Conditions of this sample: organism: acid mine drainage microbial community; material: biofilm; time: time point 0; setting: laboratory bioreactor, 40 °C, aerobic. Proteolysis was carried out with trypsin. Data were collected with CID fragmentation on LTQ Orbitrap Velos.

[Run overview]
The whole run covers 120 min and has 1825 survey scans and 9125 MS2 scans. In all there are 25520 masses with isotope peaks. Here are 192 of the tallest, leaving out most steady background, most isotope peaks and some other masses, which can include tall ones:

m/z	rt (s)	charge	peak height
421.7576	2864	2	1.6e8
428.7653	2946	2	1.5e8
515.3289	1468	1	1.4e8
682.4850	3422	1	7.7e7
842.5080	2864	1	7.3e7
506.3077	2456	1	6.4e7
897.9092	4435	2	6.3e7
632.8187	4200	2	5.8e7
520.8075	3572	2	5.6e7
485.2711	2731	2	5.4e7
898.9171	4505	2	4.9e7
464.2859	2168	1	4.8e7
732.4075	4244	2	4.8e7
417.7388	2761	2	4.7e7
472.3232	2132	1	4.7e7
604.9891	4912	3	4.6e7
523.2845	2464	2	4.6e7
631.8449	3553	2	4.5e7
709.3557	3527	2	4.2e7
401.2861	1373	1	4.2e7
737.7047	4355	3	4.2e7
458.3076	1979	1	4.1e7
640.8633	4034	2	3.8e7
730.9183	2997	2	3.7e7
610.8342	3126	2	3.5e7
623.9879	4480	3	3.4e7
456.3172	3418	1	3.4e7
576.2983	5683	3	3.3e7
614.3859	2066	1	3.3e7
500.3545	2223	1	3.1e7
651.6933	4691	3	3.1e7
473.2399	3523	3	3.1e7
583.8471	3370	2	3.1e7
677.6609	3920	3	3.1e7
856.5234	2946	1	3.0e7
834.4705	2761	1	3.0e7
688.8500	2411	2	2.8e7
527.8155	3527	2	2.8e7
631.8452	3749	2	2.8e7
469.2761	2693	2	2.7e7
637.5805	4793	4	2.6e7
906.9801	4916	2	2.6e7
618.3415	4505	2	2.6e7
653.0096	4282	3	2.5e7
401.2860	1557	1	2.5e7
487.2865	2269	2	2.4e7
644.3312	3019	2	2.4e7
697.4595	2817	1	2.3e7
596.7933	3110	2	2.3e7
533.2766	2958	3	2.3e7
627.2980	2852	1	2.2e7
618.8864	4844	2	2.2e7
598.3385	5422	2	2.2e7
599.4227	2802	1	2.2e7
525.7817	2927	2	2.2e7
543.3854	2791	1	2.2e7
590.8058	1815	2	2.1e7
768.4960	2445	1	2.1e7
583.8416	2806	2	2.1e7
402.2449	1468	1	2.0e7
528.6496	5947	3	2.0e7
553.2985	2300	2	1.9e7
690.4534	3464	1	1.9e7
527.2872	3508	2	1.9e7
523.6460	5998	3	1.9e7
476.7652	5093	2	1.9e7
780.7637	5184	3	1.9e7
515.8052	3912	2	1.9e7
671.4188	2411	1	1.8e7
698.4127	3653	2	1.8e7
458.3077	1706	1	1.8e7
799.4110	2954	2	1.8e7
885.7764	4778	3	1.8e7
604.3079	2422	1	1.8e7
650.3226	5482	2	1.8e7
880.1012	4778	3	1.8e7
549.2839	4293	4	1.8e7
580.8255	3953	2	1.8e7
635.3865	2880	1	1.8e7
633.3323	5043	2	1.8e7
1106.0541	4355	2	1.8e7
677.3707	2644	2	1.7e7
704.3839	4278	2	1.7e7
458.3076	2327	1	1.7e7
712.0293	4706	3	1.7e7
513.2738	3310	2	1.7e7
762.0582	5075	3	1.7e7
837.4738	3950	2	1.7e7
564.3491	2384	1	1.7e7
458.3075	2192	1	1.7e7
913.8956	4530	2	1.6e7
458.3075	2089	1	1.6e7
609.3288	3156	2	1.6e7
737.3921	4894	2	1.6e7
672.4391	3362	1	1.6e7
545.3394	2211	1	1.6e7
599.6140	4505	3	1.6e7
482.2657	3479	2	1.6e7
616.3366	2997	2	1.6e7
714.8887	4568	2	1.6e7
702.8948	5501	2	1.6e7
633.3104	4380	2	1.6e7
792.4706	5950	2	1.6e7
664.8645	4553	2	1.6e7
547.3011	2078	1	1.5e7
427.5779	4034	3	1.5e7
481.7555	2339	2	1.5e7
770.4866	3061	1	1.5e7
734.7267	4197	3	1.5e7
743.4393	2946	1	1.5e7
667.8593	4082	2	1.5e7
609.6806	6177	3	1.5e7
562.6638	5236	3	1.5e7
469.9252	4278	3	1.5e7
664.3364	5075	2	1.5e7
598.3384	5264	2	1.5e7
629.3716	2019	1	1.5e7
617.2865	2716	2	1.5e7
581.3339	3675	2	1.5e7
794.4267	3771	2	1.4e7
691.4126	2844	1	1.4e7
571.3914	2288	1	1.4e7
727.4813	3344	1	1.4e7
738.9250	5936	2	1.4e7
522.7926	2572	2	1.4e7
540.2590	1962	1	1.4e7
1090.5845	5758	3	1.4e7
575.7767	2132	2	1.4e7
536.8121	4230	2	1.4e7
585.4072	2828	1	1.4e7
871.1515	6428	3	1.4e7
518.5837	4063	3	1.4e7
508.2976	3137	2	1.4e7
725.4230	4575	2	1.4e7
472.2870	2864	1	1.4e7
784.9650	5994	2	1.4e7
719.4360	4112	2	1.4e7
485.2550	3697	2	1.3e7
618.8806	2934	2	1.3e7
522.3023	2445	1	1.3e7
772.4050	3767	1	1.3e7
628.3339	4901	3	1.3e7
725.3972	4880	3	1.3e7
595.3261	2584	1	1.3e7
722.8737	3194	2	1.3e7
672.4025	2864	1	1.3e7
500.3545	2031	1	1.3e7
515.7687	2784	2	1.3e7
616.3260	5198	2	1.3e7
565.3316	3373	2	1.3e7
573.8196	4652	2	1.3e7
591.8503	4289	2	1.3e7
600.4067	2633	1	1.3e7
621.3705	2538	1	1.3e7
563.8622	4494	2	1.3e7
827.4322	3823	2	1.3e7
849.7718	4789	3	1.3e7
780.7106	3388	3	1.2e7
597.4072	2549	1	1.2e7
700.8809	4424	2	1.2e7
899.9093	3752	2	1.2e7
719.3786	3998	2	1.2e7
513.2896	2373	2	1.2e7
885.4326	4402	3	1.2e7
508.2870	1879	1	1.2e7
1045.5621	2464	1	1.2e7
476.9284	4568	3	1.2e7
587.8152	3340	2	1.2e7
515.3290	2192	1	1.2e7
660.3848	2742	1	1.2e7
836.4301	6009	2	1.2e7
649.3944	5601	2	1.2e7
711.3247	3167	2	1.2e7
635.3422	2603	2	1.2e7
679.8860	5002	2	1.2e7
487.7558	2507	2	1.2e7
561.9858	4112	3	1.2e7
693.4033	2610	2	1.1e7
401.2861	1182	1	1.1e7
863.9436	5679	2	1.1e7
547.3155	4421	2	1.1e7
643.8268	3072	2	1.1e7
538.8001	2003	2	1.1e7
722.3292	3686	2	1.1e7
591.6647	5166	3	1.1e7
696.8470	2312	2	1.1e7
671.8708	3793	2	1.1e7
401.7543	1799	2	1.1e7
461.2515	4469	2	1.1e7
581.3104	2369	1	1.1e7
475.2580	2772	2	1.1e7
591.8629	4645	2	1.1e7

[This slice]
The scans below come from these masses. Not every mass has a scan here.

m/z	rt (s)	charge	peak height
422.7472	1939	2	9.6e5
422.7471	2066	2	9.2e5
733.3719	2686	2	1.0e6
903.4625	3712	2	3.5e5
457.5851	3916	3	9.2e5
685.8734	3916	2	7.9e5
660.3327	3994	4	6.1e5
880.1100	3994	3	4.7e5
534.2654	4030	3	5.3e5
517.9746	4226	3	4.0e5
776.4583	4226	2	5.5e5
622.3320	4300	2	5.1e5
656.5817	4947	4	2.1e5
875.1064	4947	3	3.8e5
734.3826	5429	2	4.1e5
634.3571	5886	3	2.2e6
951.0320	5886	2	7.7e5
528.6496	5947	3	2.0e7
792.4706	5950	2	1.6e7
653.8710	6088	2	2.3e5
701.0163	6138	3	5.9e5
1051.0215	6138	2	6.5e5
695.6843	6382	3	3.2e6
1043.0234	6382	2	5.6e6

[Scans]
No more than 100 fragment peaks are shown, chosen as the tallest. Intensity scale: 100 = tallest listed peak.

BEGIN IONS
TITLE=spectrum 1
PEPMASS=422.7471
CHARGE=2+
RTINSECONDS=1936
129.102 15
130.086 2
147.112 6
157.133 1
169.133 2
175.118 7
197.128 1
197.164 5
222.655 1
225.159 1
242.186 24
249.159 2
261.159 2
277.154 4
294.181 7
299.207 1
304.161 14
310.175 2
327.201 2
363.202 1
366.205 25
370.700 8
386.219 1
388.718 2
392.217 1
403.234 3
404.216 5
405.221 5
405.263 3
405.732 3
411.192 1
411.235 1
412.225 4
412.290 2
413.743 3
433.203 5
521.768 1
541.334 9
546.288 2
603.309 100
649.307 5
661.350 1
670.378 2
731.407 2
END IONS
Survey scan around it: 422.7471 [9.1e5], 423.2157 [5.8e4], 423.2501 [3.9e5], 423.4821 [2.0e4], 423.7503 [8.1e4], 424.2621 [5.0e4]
First choice: LKGLEER, probability 50%; alternatively IKGIEER, probability 50%
Marked peaks under the best match:
- y(1), 175.118
- b(2)-NH3, 225.159
- b(2), 242.186
- b(3), 299.207
- y(2), 304.161
- y(6)^2, 366.205
- b(4), 412.290
- precursor-H2O^2, 413.743
- y(3), 433.203
- b(5), 541.334
- y(4), 546.288
- y(5), 603.309
- b(6), 670.378
- y(6), 731.407

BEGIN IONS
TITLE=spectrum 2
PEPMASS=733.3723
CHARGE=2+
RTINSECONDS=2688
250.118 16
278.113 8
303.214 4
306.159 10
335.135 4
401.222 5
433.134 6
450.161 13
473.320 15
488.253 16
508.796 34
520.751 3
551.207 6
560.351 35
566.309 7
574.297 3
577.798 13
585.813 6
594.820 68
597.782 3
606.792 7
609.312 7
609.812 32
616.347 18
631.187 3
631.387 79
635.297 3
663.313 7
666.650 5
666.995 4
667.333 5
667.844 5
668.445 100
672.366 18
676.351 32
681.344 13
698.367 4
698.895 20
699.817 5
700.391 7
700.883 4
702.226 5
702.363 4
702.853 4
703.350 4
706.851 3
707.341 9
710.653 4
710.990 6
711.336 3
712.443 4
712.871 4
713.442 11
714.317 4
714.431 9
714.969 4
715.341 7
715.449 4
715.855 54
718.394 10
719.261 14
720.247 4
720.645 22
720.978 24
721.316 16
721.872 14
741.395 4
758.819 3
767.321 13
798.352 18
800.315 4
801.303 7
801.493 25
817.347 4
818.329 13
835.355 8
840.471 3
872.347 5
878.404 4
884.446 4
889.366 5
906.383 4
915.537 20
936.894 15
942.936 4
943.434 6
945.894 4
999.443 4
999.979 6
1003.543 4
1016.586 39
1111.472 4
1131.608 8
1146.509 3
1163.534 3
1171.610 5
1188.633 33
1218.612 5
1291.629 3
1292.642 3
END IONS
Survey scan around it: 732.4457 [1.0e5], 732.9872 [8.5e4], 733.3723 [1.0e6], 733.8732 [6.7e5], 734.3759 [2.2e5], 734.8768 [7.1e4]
First choice: NYGDTNAVASGLKR, probability 99%
Marked peaks:
- a(2), 250.118
- b(2), 278.113
- y(2), 303.214
- b(3), 335.135
- b(4)-NH3, 433.134
- b(4), 450.161
- y(4), 473.320
- y(10)^2, 508.796
- b(5), 551.207
- y(5), 560.351
- y(11)^2, 566.309
- y(12)-H2O^2, 585.813
- y(12)^2, 594.820
- y(6), 631.387
- y(13)-NH3^2, 667.844
- y(13)^2, 676.351
- y(7)-H2O, 712.443
- b(7)-NH3, 719.261
- y(8), 801.493
- b(8)-H2O, 817.347
- b(8)-NH3, 818.329
- b(8), 835.355
- b(9)-NH3, 889.366
- y(9), 915.537
- y(10), 1016.586
- y(11), 1131.608
- b(12)-NH3, 1146.509
- b(12), 1163.534
- y(12)-NH3, 1171.610
- y(12), 1188.633
- b(13), 1291.629
- b(13)+i, 1292.642

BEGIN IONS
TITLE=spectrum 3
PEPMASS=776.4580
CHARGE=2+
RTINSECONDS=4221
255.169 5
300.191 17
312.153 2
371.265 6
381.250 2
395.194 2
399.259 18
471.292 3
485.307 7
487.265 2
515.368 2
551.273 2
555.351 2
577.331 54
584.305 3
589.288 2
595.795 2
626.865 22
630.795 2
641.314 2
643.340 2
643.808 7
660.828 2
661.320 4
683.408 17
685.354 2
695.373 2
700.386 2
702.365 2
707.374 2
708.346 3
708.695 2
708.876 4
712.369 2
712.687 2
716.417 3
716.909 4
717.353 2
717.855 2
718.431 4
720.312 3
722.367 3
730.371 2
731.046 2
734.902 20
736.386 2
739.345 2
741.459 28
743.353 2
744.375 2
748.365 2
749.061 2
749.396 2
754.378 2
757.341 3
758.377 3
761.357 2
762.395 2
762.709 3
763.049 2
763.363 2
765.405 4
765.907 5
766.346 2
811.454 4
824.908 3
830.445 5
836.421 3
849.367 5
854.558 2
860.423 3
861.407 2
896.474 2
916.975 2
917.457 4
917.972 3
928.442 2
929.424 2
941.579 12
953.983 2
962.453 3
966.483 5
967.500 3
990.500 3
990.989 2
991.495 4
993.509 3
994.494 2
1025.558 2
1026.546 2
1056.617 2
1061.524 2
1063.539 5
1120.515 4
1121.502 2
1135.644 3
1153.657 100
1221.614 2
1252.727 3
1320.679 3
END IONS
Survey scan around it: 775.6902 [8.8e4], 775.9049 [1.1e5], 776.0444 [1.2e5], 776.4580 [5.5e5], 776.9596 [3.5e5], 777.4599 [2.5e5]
First choice: SVIVPDSIPEIVRK, probability 99%
Marked peaks:
- b(3), 300.191
- int(VPD), 312.153
- a(4), 371.265
- b(4)-H2O, 381.250
- b(4), 399.259
- y(8)^2, 471.292
- y(4), 515.368
- y(10)^2, 577.331
- y(11)^2, 626.865
- y(12)^2, 683.408
- y(6), 741.459
- b(8), 811.454
- y(8), 941.579
- y(10)-H2O, 1135.644
- y(10), 1153.657
- y(11), 1252.727

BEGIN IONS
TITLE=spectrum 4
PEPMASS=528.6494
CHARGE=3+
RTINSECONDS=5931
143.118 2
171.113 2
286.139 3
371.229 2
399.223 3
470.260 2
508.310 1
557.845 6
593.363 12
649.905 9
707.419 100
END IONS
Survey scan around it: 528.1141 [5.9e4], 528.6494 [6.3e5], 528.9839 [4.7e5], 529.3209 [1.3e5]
First choice: GIDLAVASIINELKK, probability 90%
Marked peaks:
- a(2), 143.118
- b(2), 171.113
- b(3), 286.139
- a(4), 371.229
- b(4), 399.223
- b(5), 470.260
- y(9)^2, 508.310
- y(10)^2, 557.845
- y(11)^2, 593.363
- y(12)^2, 649.905
- y(13)^2, 707.419

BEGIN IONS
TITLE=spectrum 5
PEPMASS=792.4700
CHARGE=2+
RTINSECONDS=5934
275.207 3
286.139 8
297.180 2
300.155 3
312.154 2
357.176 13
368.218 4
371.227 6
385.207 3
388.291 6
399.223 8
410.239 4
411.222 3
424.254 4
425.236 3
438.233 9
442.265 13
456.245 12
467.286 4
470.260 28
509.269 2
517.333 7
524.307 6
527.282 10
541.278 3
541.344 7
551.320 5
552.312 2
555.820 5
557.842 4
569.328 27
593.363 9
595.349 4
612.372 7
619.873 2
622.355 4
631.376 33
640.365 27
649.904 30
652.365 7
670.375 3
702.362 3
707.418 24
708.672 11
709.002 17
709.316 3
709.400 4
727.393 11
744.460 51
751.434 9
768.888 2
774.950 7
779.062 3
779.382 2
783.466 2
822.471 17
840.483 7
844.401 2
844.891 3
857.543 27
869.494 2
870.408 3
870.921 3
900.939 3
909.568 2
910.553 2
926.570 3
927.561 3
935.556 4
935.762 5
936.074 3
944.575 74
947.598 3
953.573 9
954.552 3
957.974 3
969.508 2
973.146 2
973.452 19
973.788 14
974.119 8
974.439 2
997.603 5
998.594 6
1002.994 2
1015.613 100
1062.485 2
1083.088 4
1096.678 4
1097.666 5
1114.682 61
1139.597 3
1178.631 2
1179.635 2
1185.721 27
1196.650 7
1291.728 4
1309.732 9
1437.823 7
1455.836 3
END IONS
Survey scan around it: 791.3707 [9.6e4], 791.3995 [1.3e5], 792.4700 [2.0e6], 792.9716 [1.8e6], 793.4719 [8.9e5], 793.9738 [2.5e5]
Same neutral mass as scan 4, in a different charge state and at about the same time. Recurring here: that scan's b(3), b(4), b(5), y(10)^2, y(11)^2, y(12)^2 and y(13)^2.
First choice: GIDLAVASIINELKK, probability 99%
Marked peaks:
- y(2), 275.207
- b(3), 286.139
- int(DLA), 300.155
- int(INE), 357.176
- a(4), 371.227
- y(3), 388.291
- b(4), 399.223
- a(5), 442.265
- b(5), 470.260
- y(4), 517.333
- b(6)-H2O, 551.320
- y(10)^2, 557.842
- b(6), 569.328
- y(11)^2, 593.363
- a(7), 612.372
- b(7)-H2O, 622.355
- y(5), 631.376
- b(7), 640.365
- y(12)^2, 649.904
- y(13)^2, 707.418
- b(8), 727.393
- y(6), 744.460
- precursor-H2O^2, 783.466
- b(9)-H2O, 822.471
- b(9), 840.483
- y(7), 857.543
- y(8)-H2O, 926.570
- b(10)-H2O, 935.556
- y(8), 944.575
- b(10), 953.573
- y(9)-H2O, 997.603
- y(9)-NH3, 998.594
- y(9), 1015.613
- y(10)-H2O, 1096.678
- y(10), 1114.682
- b(12)-H2O, 1178.631
- b(12)-H2O+i, 1179.635
- y(11), 1185.721
- b(12), 1196.650
- b(13)-H2O, 1291.728
- b(13), 1309.732
- b(14), 1437.823

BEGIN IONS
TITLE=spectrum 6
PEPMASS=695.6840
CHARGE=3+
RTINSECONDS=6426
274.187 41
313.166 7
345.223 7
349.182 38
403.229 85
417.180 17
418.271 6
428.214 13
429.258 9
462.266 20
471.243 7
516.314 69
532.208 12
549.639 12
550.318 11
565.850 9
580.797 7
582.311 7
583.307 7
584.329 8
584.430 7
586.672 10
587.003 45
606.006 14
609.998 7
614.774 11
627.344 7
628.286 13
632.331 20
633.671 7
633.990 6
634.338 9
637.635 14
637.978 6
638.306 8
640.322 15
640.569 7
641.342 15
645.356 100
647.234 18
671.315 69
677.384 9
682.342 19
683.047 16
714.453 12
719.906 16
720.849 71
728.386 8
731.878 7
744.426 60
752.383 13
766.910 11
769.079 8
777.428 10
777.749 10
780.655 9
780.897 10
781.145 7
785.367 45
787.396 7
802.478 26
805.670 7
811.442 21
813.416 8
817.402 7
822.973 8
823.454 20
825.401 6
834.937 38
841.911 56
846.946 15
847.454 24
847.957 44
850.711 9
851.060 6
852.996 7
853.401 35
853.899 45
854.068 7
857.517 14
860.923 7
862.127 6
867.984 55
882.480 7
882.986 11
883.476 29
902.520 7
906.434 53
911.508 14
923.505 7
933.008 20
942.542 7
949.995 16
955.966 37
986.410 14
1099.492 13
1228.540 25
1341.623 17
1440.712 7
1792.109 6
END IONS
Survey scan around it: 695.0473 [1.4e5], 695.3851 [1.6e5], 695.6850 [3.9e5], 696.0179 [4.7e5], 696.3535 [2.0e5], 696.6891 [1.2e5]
First choice: ADMVDDPELLELVELEVR, probability 99%
Marked peaks:
- y(2), 274.187
- y(3), 403.229
- b(4), 417.180
- y(7)^2, 429.258
- int(ELVE), 471.243
- y(4), 516.314
- b(5), 532.208
- y(9)^2, 550.318
- int(PELLE), 582.311
- y(5)-H2O, 627.344
- y(5), 645.356
- b(6), 647.234
- y(12)^2, 719.906
- y(6), 744.426
- y(13)^2, 777.428
- y(14)^2, 834.937
- y(7), 857.517
- y(16)^2, 949.995
- b(9), 986.410
- b(10), 1099.492
- b(11), 1228.540
- b(12), 1341.623

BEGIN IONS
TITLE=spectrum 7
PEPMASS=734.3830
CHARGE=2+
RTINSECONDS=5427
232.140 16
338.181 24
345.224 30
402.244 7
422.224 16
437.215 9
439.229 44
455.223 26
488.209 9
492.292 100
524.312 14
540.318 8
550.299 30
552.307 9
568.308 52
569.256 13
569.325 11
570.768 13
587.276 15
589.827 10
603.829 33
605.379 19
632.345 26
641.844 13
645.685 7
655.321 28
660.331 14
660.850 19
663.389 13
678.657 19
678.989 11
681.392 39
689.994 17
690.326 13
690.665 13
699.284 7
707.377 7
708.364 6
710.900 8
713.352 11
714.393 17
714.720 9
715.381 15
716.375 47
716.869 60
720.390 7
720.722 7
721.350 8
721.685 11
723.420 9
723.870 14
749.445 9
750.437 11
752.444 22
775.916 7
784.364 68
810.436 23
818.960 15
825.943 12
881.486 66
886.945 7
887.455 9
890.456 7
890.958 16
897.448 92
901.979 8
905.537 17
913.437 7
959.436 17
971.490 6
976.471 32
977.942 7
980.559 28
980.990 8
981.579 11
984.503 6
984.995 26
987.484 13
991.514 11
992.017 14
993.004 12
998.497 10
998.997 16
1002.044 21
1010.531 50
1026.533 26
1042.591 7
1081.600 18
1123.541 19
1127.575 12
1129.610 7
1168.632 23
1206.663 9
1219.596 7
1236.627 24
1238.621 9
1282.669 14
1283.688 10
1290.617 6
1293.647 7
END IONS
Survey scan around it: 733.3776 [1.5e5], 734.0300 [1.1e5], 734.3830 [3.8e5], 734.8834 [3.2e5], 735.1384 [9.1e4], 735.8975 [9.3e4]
First choice: NANSTVEFLFLGR, probability 99%
Marked peaks:
- y(2), 232.140
- y(3), 345.224
- b(5), 488.209
- y(4), 492.292
- b(6), 587.276
- y(5), 605.379
- y(11)^2, 641.844
- y(6), 752.444
- y(7), 881.486
- b(9)-NH3, 959.436
- b(9), 976.471
- y(8), 980.559
- y(9), 1081.600
- b(10), 1123.541
- y(10), 1168.632
- b(11)-NH3, 1219.596
- b(11), 1236.627
- y(11), 1282.669
- b(12), 1293.647

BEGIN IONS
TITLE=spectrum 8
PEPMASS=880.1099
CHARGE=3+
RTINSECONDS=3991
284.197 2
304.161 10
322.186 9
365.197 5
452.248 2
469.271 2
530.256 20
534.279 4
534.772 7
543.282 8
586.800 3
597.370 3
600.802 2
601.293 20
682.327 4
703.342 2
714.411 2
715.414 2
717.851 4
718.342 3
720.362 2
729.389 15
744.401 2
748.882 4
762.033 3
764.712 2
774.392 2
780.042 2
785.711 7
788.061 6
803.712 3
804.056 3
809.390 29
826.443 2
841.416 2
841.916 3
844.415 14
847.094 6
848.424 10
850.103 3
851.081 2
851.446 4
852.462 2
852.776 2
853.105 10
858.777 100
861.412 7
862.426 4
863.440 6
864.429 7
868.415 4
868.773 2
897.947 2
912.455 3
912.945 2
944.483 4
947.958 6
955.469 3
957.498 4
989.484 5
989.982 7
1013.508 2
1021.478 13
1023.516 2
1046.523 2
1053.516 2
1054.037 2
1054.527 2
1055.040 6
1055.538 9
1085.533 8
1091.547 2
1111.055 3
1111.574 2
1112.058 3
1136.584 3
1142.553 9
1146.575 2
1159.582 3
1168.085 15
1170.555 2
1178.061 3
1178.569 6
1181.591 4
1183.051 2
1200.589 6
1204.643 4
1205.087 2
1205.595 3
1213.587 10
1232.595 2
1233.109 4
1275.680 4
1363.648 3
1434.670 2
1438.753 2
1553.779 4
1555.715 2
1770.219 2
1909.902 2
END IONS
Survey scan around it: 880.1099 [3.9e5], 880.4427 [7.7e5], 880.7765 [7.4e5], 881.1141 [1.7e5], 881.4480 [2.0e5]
First choice: VLAANKM(ox)AEFLAYDQIDKAPEER, probability 99%
Marked peaks:
- b(3), 284.197
- y(2), 304.161
- y(6)^2, 365.197
- b(5)-NH3, 452.248
- b(5), 469.271
- y(4), 530.256
- y(9)-H2O^2, 534.279
- y(9)-NH3^2, 534.772
- y(9)^2, 543.282
- b(6), 597.370
- y(10)^2, 600.802
- y(5), 601.293
- y(11)^2, 682.327
- y(12)^2, 717.851
- y(6), 729.389
- b(7), 744.401
- y(13)^2, 774.392
- y(20)^3, 785.711
- y(21)^3, 809.390
- b(15)^2, 841.416
- b(15)^2+i, 841.916
- y(7), 844.415
- precursor-CH4SO^3, 858.777
- b(16)^2, 897.947
- y(15)^2, 912.455
- b(9), 944.483
- y(16)^2, 947.958
- b(17)^2, 955.469
- y(8), 957.498
- y(17)-CH4SO^2, 989.484
- y(17)-CH4SO^2+i, 989.982
- y(17)^2, 1021.478
- b(19)-NH3^2, 1046.523
- b(19)^2, 1055.040
- b(19)^2+i, 1055.538
- y(18)^2, 1085.533
- b(10), 1091.547
- y(19)^2, 1142.553
- b(21)-NH3^2, 1159.582
- b(21)^2, 1168.085
- y(20)^2, 1178.061
- y(20)^2+i, 1178.569
- y(21)-CH4SO^2, 1181.591
- y(10), 1200.589
- b(11), 1204.643
- y(21)-NH3^2, 1205.087
- y(21)-NH3^2+i, 1205.595
- y(21)^2, 1213.587
- b(22)^2, 1232.595
- b(12), 1275.680
- y(11), 1363.648
- y(12), 1434.670
- b(13), 1438.753
- b(14), 1553.779
- b(17), 1909.902

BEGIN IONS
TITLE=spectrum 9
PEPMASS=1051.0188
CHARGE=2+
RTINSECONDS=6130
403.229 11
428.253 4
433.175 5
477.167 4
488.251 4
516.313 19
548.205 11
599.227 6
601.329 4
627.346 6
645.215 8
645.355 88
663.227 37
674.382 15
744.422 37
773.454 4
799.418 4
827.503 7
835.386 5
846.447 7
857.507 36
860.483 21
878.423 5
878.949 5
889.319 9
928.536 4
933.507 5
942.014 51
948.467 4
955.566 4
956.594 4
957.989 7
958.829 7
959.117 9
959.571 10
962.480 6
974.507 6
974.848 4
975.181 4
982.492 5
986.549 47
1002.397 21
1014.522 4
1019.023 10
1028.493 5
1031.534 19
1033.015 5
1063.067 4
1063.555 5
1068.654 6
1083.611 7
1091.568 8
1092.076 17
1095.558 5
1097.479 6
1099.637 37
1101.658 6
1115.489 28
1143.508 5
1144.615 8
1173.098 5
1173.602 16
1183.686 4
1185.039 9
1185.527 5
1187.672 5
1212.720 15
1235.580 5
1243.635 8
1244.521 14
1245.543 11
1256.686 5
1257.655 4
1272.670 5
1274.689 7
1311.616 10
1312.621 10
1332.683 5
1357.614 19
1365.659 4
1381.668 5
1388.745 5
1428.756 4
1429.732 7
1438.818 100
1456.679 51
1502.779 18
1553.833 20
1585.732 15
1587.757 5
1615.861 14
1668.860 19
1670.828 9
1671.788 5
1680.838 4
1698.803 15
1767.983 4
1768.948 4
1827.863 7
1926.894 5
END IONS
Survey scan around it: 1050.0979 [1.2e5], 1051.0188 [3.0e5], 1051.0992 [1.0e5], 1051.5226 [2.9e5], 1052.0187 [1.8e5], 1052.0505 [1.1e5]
Compared with scan 6, this peptide measures about 15.99 Da heavier. Recurring here: that scan's y(3), y(4), y(5), y(6) and y(7). Shifted by that mass: that scan's b(4) to 433.175, b(5) to 548.205, b(6) to 663.227, b(9) to 1002.397, b(10) to 1115.489.
First choice: ADM(ox)VDDPELLELVELEVR, probability 99%
Marked peaks:
- y(3), 403.229
- b(4), 433.175
- int(DM(ox)VD), 477.167
- y(4), 516.313
- b(5), 548.205
- b(6)-CH4SO, 599.227
- y(5)-H2O, 627.346
- b(6)-H2O, 645.215
- y(5), 645.355
- b(6), 663.227
- y(6), 744.422
- y(7), 857.507
- b(8), 889.319
- y(16)^2, 957.989
- y(8), 986.549
- b(9), 1002.397
- precursor-CH4SO^2, 1019.023
- b(10)-H2O, 1097.479
- y(9), 1099.637
- b(10), 1115.489
- y(10), 1212.720
- b(11), 1244.521
- b(12), 1357.614
- y(12), 1438.818
- b(13), 1456.679
- y(13), 1553.833
- b(14), 1585.732
- y(14), 1668.860
- b(15), 1698.803
- b(16), 1827.863
- b(17), 1926.894

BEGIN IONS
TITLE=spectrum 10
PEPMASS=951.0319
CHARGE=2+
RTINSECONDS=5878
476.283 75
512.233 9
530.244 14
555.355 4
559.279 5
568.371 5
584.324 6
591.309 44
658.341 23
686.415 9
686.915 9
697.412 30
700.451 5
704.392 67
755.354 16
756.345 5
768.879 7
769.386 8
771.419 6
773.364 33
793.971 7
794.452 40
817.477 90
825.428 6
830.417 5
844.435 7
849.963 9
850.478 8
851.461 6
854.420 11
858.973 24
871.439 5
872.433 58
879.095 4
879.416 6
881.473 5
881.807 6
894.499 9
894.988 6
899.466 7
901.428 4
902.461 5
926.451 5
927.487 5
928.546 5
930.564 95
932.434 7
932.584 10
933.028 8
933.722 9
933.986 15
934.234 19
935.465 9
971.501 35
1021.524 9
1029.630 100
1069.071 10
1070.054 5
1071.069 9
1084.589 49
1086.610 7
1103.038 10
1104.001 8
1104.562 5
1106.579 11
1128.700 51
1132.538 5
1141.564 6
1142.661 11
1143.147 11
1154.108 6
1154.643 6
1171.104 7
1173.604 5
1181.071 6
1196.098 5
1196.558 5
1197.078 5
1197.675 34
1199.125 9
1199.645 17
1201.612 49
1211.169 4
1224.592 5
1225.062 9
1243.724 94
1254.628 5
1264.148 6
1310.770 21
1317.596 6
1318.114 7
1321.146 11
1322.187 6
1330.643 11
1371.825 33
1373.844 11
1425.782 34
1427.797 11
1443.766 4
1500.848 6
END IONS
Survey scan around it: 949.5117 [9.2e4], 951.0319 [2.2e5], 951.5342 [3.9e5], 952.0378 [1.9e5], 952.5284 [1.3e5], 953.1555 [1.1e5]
First choice: LAESQ(deam)KDVVILLDSITR, probability 98%
Marked peaks:
- y(4), 476.283
- b(5)-H2O, 512.233
- b(5), 530.244
- y(5), 591.309
- b(6), 658.341
- y(12)^2, 686.415
- y(12)^2+i, 686.915
- y(6), 704.392
- b(7)-H2O, 755.354
- b(7)-NH3, 756.345
- b(7), 773.364
- y(14)^2, 794.452
- y(7), 817.477
- y(15)-H2O^2, 849.963
- b(8)-H2O, 854.420
- y(15)^2, 858.973
- b(8), 872.433
- y(16)^2, 894.499
- y(8), 930.564
- b(9), 971.501
- y(9), 1029.630
- b(10), 1084.589
- y(10), 1128.700
- b(11), 1197.675
- y(11), 1243.724
- b(12), 1310.770
- y(12), 1371.825
- b(13), 1425.782
- y(13), 1500.848

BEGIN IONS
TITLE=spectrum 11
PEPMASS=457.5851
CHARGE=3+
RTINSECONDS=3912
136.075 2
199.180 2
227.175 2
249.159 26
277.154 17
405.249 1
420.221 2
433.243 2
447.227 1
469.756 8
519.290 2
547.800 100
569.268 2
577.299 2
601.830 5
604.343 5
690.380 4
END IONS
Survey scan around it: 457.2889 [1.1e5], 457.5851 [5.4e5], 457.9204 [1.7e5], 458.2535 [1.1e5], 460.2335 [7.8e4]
First choice: YLGVVGEHDLIR, probability 90%
Marked peaks:
- immonium Y, 136.075
- int(LI-CO), 199.180
- int(LI), 227.175
- a(2), 249.159
- b(2), 277.154
- a(4), 405.249
- y(7)^2, 420.221
- b(4), 433.243
- y(8)^2, 469.756
- y(9)^2, 519.290
- y(10)^2, 547.800
- y(11)^2, 604.343

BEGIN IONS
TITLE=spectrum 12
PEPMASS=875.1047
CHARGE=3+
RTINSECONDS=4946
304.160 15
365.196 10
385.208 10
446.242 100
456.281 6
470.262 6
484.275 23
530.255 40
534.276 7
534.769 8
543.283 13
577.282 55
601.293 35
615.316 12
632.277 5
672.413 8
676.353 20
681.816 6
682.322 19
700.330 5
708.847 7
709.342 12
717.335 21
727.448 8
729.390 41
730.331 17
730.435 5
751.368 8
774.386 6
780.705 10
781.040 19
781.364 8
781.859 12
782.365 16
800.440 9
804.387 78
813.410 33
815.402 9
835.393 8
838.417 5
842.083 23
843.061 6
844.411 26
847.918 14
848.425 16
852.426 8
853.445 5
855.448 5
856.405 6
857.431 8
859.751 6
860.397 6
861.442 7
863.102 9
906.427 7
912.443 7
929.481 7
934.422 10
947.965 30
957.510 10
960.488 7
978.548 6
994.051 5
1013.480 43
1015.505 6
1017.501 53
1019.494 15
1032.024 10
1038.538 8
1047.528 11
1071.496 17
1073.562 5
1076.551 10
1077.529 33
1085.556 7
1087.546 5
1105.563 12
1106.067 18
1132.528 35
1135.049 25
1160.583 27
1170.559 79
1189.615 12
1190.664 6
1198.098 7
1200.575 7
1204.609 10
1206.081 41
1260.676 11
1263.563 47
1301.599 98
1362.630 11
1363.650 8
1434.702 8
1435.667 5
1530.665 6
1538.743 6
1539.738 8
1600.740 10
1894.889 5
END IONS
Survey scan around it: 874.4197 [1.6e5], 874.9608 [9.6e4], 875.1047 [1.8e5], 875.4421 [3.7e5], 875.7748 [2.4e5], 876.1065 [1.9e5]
Compared with scan 8, this peptide measures about 15.02 Da lighter. Shared peaks include that scan's y(7), y(8), y(9)^2, y(10), y(11), y(11)^2, y(13)^2 and y(15)^2. Moved by the same mass: scan 8's b(7) to 729.390, b(9) to 929.481, b(10) to 1076.551, b(11) to 1189.615, b(12) to 1260.676.
First choice: VLAAN(deam)KMAEFLAYDQIDKAPEER, probability 99%
Marked peaks:
- y(2), 304.160
- b(7)^2, 365.196
- b(5), 470.262
- y(4), 530.255
- y(9)-H2O^2, 534.276
- y(9)-NH3^2, 534.769
- y(9)^2, 543.283
- y(5), 601.293
- y(11)^2, 682.322
- y(12)-H2O^2, 708.847
- y(12)-NH3^2, 709.342
- b(7), 729.390
- y(13)^2, 774.386
- y(20)^3, 780.705
- y(20)^3+i, 781.040
- b(8), 800.440
- y(21)^3, 804.387
- y(22)^3, 842.083
- y(7), 844.411
- y(14)^2, 847.918
- y(14)^2+i, 848.425
- y(15)^2, 912.443
- b(9), 929.481
- b(17)^2, 947.965
- y(8), 957.510
- y(17)^2, 1013.480
- b(19)-H2O^2, 1038.538
- b(19)^2, 1047.528
- b(10), 1076.551
- y(18)^2, 1077.529
- y(9), 1085.556
- b(20)-NH3^2, 1087.546
- y(19)^2, 1135.049
- b(21)^2, 1160.583
- y(20)^2, 1170.559
- b(11), 1189.615
- y(10), 1200.575
- y(21)^2, 1206.081
- b(12), 1260.676
- y(11), 1363.650
- y(12), 1434.702
- b(14), 1538.743
- b(14)+i, 1539.738
- b(17), 1894.889

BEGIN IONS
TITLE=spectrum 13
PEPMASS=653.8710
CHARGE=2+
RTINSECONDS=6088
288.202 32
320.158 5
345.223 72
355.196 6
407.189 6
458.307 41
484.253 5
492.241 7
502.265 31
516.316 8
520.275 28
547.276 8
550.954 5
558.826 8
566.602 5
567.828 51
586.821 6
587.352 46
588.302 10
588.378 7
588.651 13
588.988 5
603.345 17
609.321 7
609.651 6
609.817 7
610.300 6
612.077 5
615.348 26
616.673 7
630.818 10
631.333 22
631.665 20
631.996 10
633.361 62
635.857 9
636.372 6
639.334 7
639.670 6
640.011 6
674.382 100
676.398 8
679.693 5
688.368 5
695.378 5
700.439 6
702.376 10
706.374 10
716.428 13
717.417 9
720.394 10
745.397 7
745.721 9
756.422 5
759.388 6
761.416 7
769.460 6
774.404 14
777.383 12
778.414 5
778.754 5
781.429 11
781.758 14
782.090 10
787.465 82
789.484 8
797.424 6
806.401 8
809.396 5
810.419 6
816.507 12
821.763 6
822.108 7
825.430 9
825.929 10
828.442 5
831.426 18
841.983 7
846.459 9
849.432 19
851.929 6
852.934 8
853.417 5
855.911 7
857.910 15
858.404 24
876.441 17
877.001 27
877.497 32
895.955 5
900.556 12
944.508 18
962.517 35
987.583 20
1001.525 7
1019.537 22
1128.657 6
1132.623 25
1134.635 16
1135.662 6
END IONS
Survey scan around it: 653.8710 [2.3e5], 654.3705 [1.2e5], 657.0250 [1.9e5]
First choice: TAFSLLSQ(deam)LGIR, probability 99%
Marked peaks:
- y(2), 288.202
- b(3), 320.158
- y(3), 345.223
- b(4), 407.189
- y(4), 458.307
- b(5)-H2O, 502.265
- b(5), 520.275
- y(10)-H2O^2, 558.826
- y(10)^2, 567.828
- y(5), 587.352
- y(11)^2, 603.345
- b(6)-H2O, 615.348
- b(6), 633.361
- y(6), 674.382
- b(7)-H2O, 702.376
- b(7), 720.394
- y(7)-H2O, 769.460
- y(7), 787.465
- b(8)-H2O, 831.426
- b(8), 849.432
- y(8), 900.556
- b(9)-H2O, 944.508
- b(9), 962.517
- y(9), 987.583
- b(10)-H2O, 1001.525
- b(10), 1019.537
- b(11), 1132.623

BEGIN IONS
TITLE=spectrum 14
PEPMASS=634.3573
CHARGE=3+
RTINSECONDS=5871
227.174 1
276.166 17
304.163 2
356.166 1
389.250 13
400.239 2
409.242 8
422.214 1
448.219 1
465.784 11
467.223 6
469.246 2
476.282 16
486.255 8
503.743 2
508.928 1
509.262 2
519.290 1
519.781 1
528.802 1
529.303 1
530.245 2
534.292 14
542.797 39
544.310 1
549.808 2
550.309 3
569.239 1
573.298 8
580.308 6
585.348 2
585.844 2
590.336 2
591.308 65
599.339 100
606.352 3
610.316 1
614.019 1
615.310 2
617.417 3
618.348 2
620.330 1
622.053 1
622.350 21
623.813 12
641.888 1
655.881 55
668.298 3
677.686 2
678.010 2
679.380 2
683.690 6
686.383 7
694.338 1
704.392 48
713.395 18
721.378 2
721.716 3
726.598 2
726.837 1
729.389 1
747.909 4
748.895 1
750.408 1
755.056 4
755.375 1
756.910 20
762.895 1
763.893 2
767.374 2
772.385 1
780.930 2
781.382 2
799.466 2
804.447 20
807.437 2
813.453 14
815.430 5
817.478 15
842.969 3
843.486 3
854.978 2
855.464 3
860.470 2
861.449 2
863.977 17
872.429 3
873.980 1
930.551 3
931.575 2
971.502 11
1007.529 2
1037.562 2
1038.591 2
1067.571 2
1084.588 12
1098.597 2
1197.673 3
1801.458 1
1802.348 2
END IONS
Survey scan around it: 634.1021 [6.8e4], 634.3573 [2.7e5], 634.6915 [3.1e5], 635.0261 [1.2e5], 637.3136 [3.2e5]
Same neutral mass as scan 10, in a different charge state and at about the same time. The peaks in common include that scan's b(8), b(9), b(10), b(11), y(4), y(5), y(6) and y(7).
First choice: LAESQ(deam)KDVVILLDSITR, probability 85%
Marked peaks:
- int(IL), 227.174
- y(2), 276.166
- y(3), 389.250
- y(7)-H2O^2, 400.239
- y(7)^2, 409.242
- y(8)^2, 465.784
- y(4), 476.282
- b(9)^2, 486.255
- b(5), 530.245
- b(10)^2, 542.797
- y(5)-H2O, 573.298
- b(11)-H2O^2, 590.336
- y(5), 591.308
- b(11)^2, 599.339
- b(12)^2, 655.881
- y(6)-H2O, 686.383
- y(6), 704.392
- b(13)^2, 713.395
- b(14)-H2O^2, 747.909
- b(14)^2, 756.910
- y(7)-H2O, 799.466
- b(15)-H2O^2, 804.447
- b(15)^2, 813.453
- y(7), 817.478
- b(16)-H2O^2, 854.978
- b(16)-NH3^2, 855.464
- b(16)^2, 863.977
- b(8), 872.429
- b(9), 971.502
- b(10), 1084.588
- b(11), 1197.673

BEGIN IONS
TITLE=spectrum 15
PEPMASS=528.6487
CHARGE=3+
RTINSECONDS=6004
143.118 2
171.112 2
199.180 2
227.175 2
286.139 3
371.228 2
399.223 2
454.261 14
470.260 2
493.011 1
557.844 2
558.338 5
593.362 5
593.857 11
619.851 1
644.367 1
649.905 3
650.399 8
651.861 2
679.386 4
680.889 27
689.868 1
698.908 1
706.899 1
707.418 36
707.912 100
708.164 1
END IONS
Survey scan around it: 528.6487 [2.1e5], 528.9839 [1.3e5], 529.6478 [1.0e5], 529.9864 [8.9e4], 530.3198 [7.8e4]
The same neutral mass as scan 5, in a different charge state. Recurring here: that scan's b(3), b(4), b(5), y(10)^2, y(11)^2, y(12)^2 and y(13)^2.
First choice: GIDLAVASIINELKK, probability 90%
Marked peaks:
- a(2), 143.118
- b(2), 171.112
- b(3), 286.139
- a(4), 371.228
- b(4), 399.223
- b(5), 470.260
- y(10)^2, 557.844
- y(11)^2, 593.362
- y(12)^2, 649.905
- y(13)-NH3^2, 698.908
- y(13)^2, 707.418

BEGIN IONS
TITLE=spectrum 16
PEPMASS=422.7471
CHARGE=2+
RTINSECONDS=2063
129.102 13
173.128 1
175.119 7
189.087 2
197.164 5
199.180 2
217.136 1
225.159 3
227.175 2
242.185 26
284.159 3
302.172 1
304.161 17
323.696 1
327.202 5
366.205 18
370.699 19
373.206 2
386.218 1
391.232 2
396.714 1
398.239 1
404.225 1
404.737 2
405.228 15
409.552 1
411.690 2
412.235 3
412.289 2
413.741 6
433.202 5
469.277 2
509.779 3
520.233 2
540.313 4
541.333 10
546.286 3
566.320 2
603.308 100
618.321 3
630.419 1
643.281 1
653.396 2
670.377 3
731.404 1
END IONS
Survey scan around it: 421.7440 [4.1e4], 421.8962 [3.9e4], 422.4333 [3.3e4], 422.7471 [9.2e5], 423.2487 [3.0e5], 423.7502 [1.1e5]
First choice: LKGLEER, probability 50%; alternatively IKGIEER, probability 50%
Marked peaks under the best match:
- y(1), 175.119
- b(2)-NH3, 225.159
- b(2), 242.185
- y(2), 304.161
- y(6)^2, 366.205
- b(4), 412.289
- precursor-H2O^2, 413.741
- y(3), 433.202
- b(5), 541.333
- y(4), 546.286
- y(5), 603.308
- b(6), 670.377
- y(6), 731.404

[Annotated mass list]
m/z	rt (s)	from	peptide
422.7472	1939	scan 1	LKGLEER (I or L uncertain)
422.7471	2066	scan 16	LKGLEER (I or L uncertain)
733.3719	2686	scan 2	NYGDTNAVASGLKR
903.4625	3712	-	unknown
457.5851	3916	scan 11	YLGVVGEHDLIR
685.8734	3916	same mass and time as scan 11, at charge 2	YLGVVGEHDLIR
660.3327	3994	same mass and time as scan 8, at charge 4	VLAANKM(ox)AEFLAYDQIDKAPEER
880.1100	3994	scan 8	VLAANKM(ox)AEFLAYDQIDKAPEER
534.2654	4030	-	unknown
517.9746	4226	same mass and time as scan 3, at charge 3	SVIVPDSIPEIVRK
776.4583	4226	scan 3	SVIVPDSIPEIVRK
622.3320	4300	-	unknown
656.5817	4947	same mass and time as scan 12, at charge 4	VLAAN(deam)KMAEFLAYDQIDKAPEER
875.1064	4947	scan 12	VLAAN(deam)KMAEFLAYDQIDKAPEER
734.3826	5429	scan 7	NANSTVEFLFLGR
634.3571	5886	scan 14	LAESQ(deam)KDVVILLDSITR
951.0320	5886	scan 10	LAESQ(deam)KDVVILLDSITR
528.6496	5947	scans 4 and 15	GIDLAVASIINELKK
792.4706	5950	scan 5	GIDLAVASIINELKK
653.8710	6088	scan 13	TAFSLLSQ(deam)LGIR
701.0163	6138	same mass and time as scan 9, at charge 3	ADM(ox)VDDPELLELVELEVR
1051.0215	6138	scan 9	ADM(ox)VDDPELLELVELEVR
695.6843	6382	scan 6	ADMVDDPELLELVELEVR
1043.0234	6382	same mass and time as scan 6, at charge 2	ADMVDDPELLELVELEVR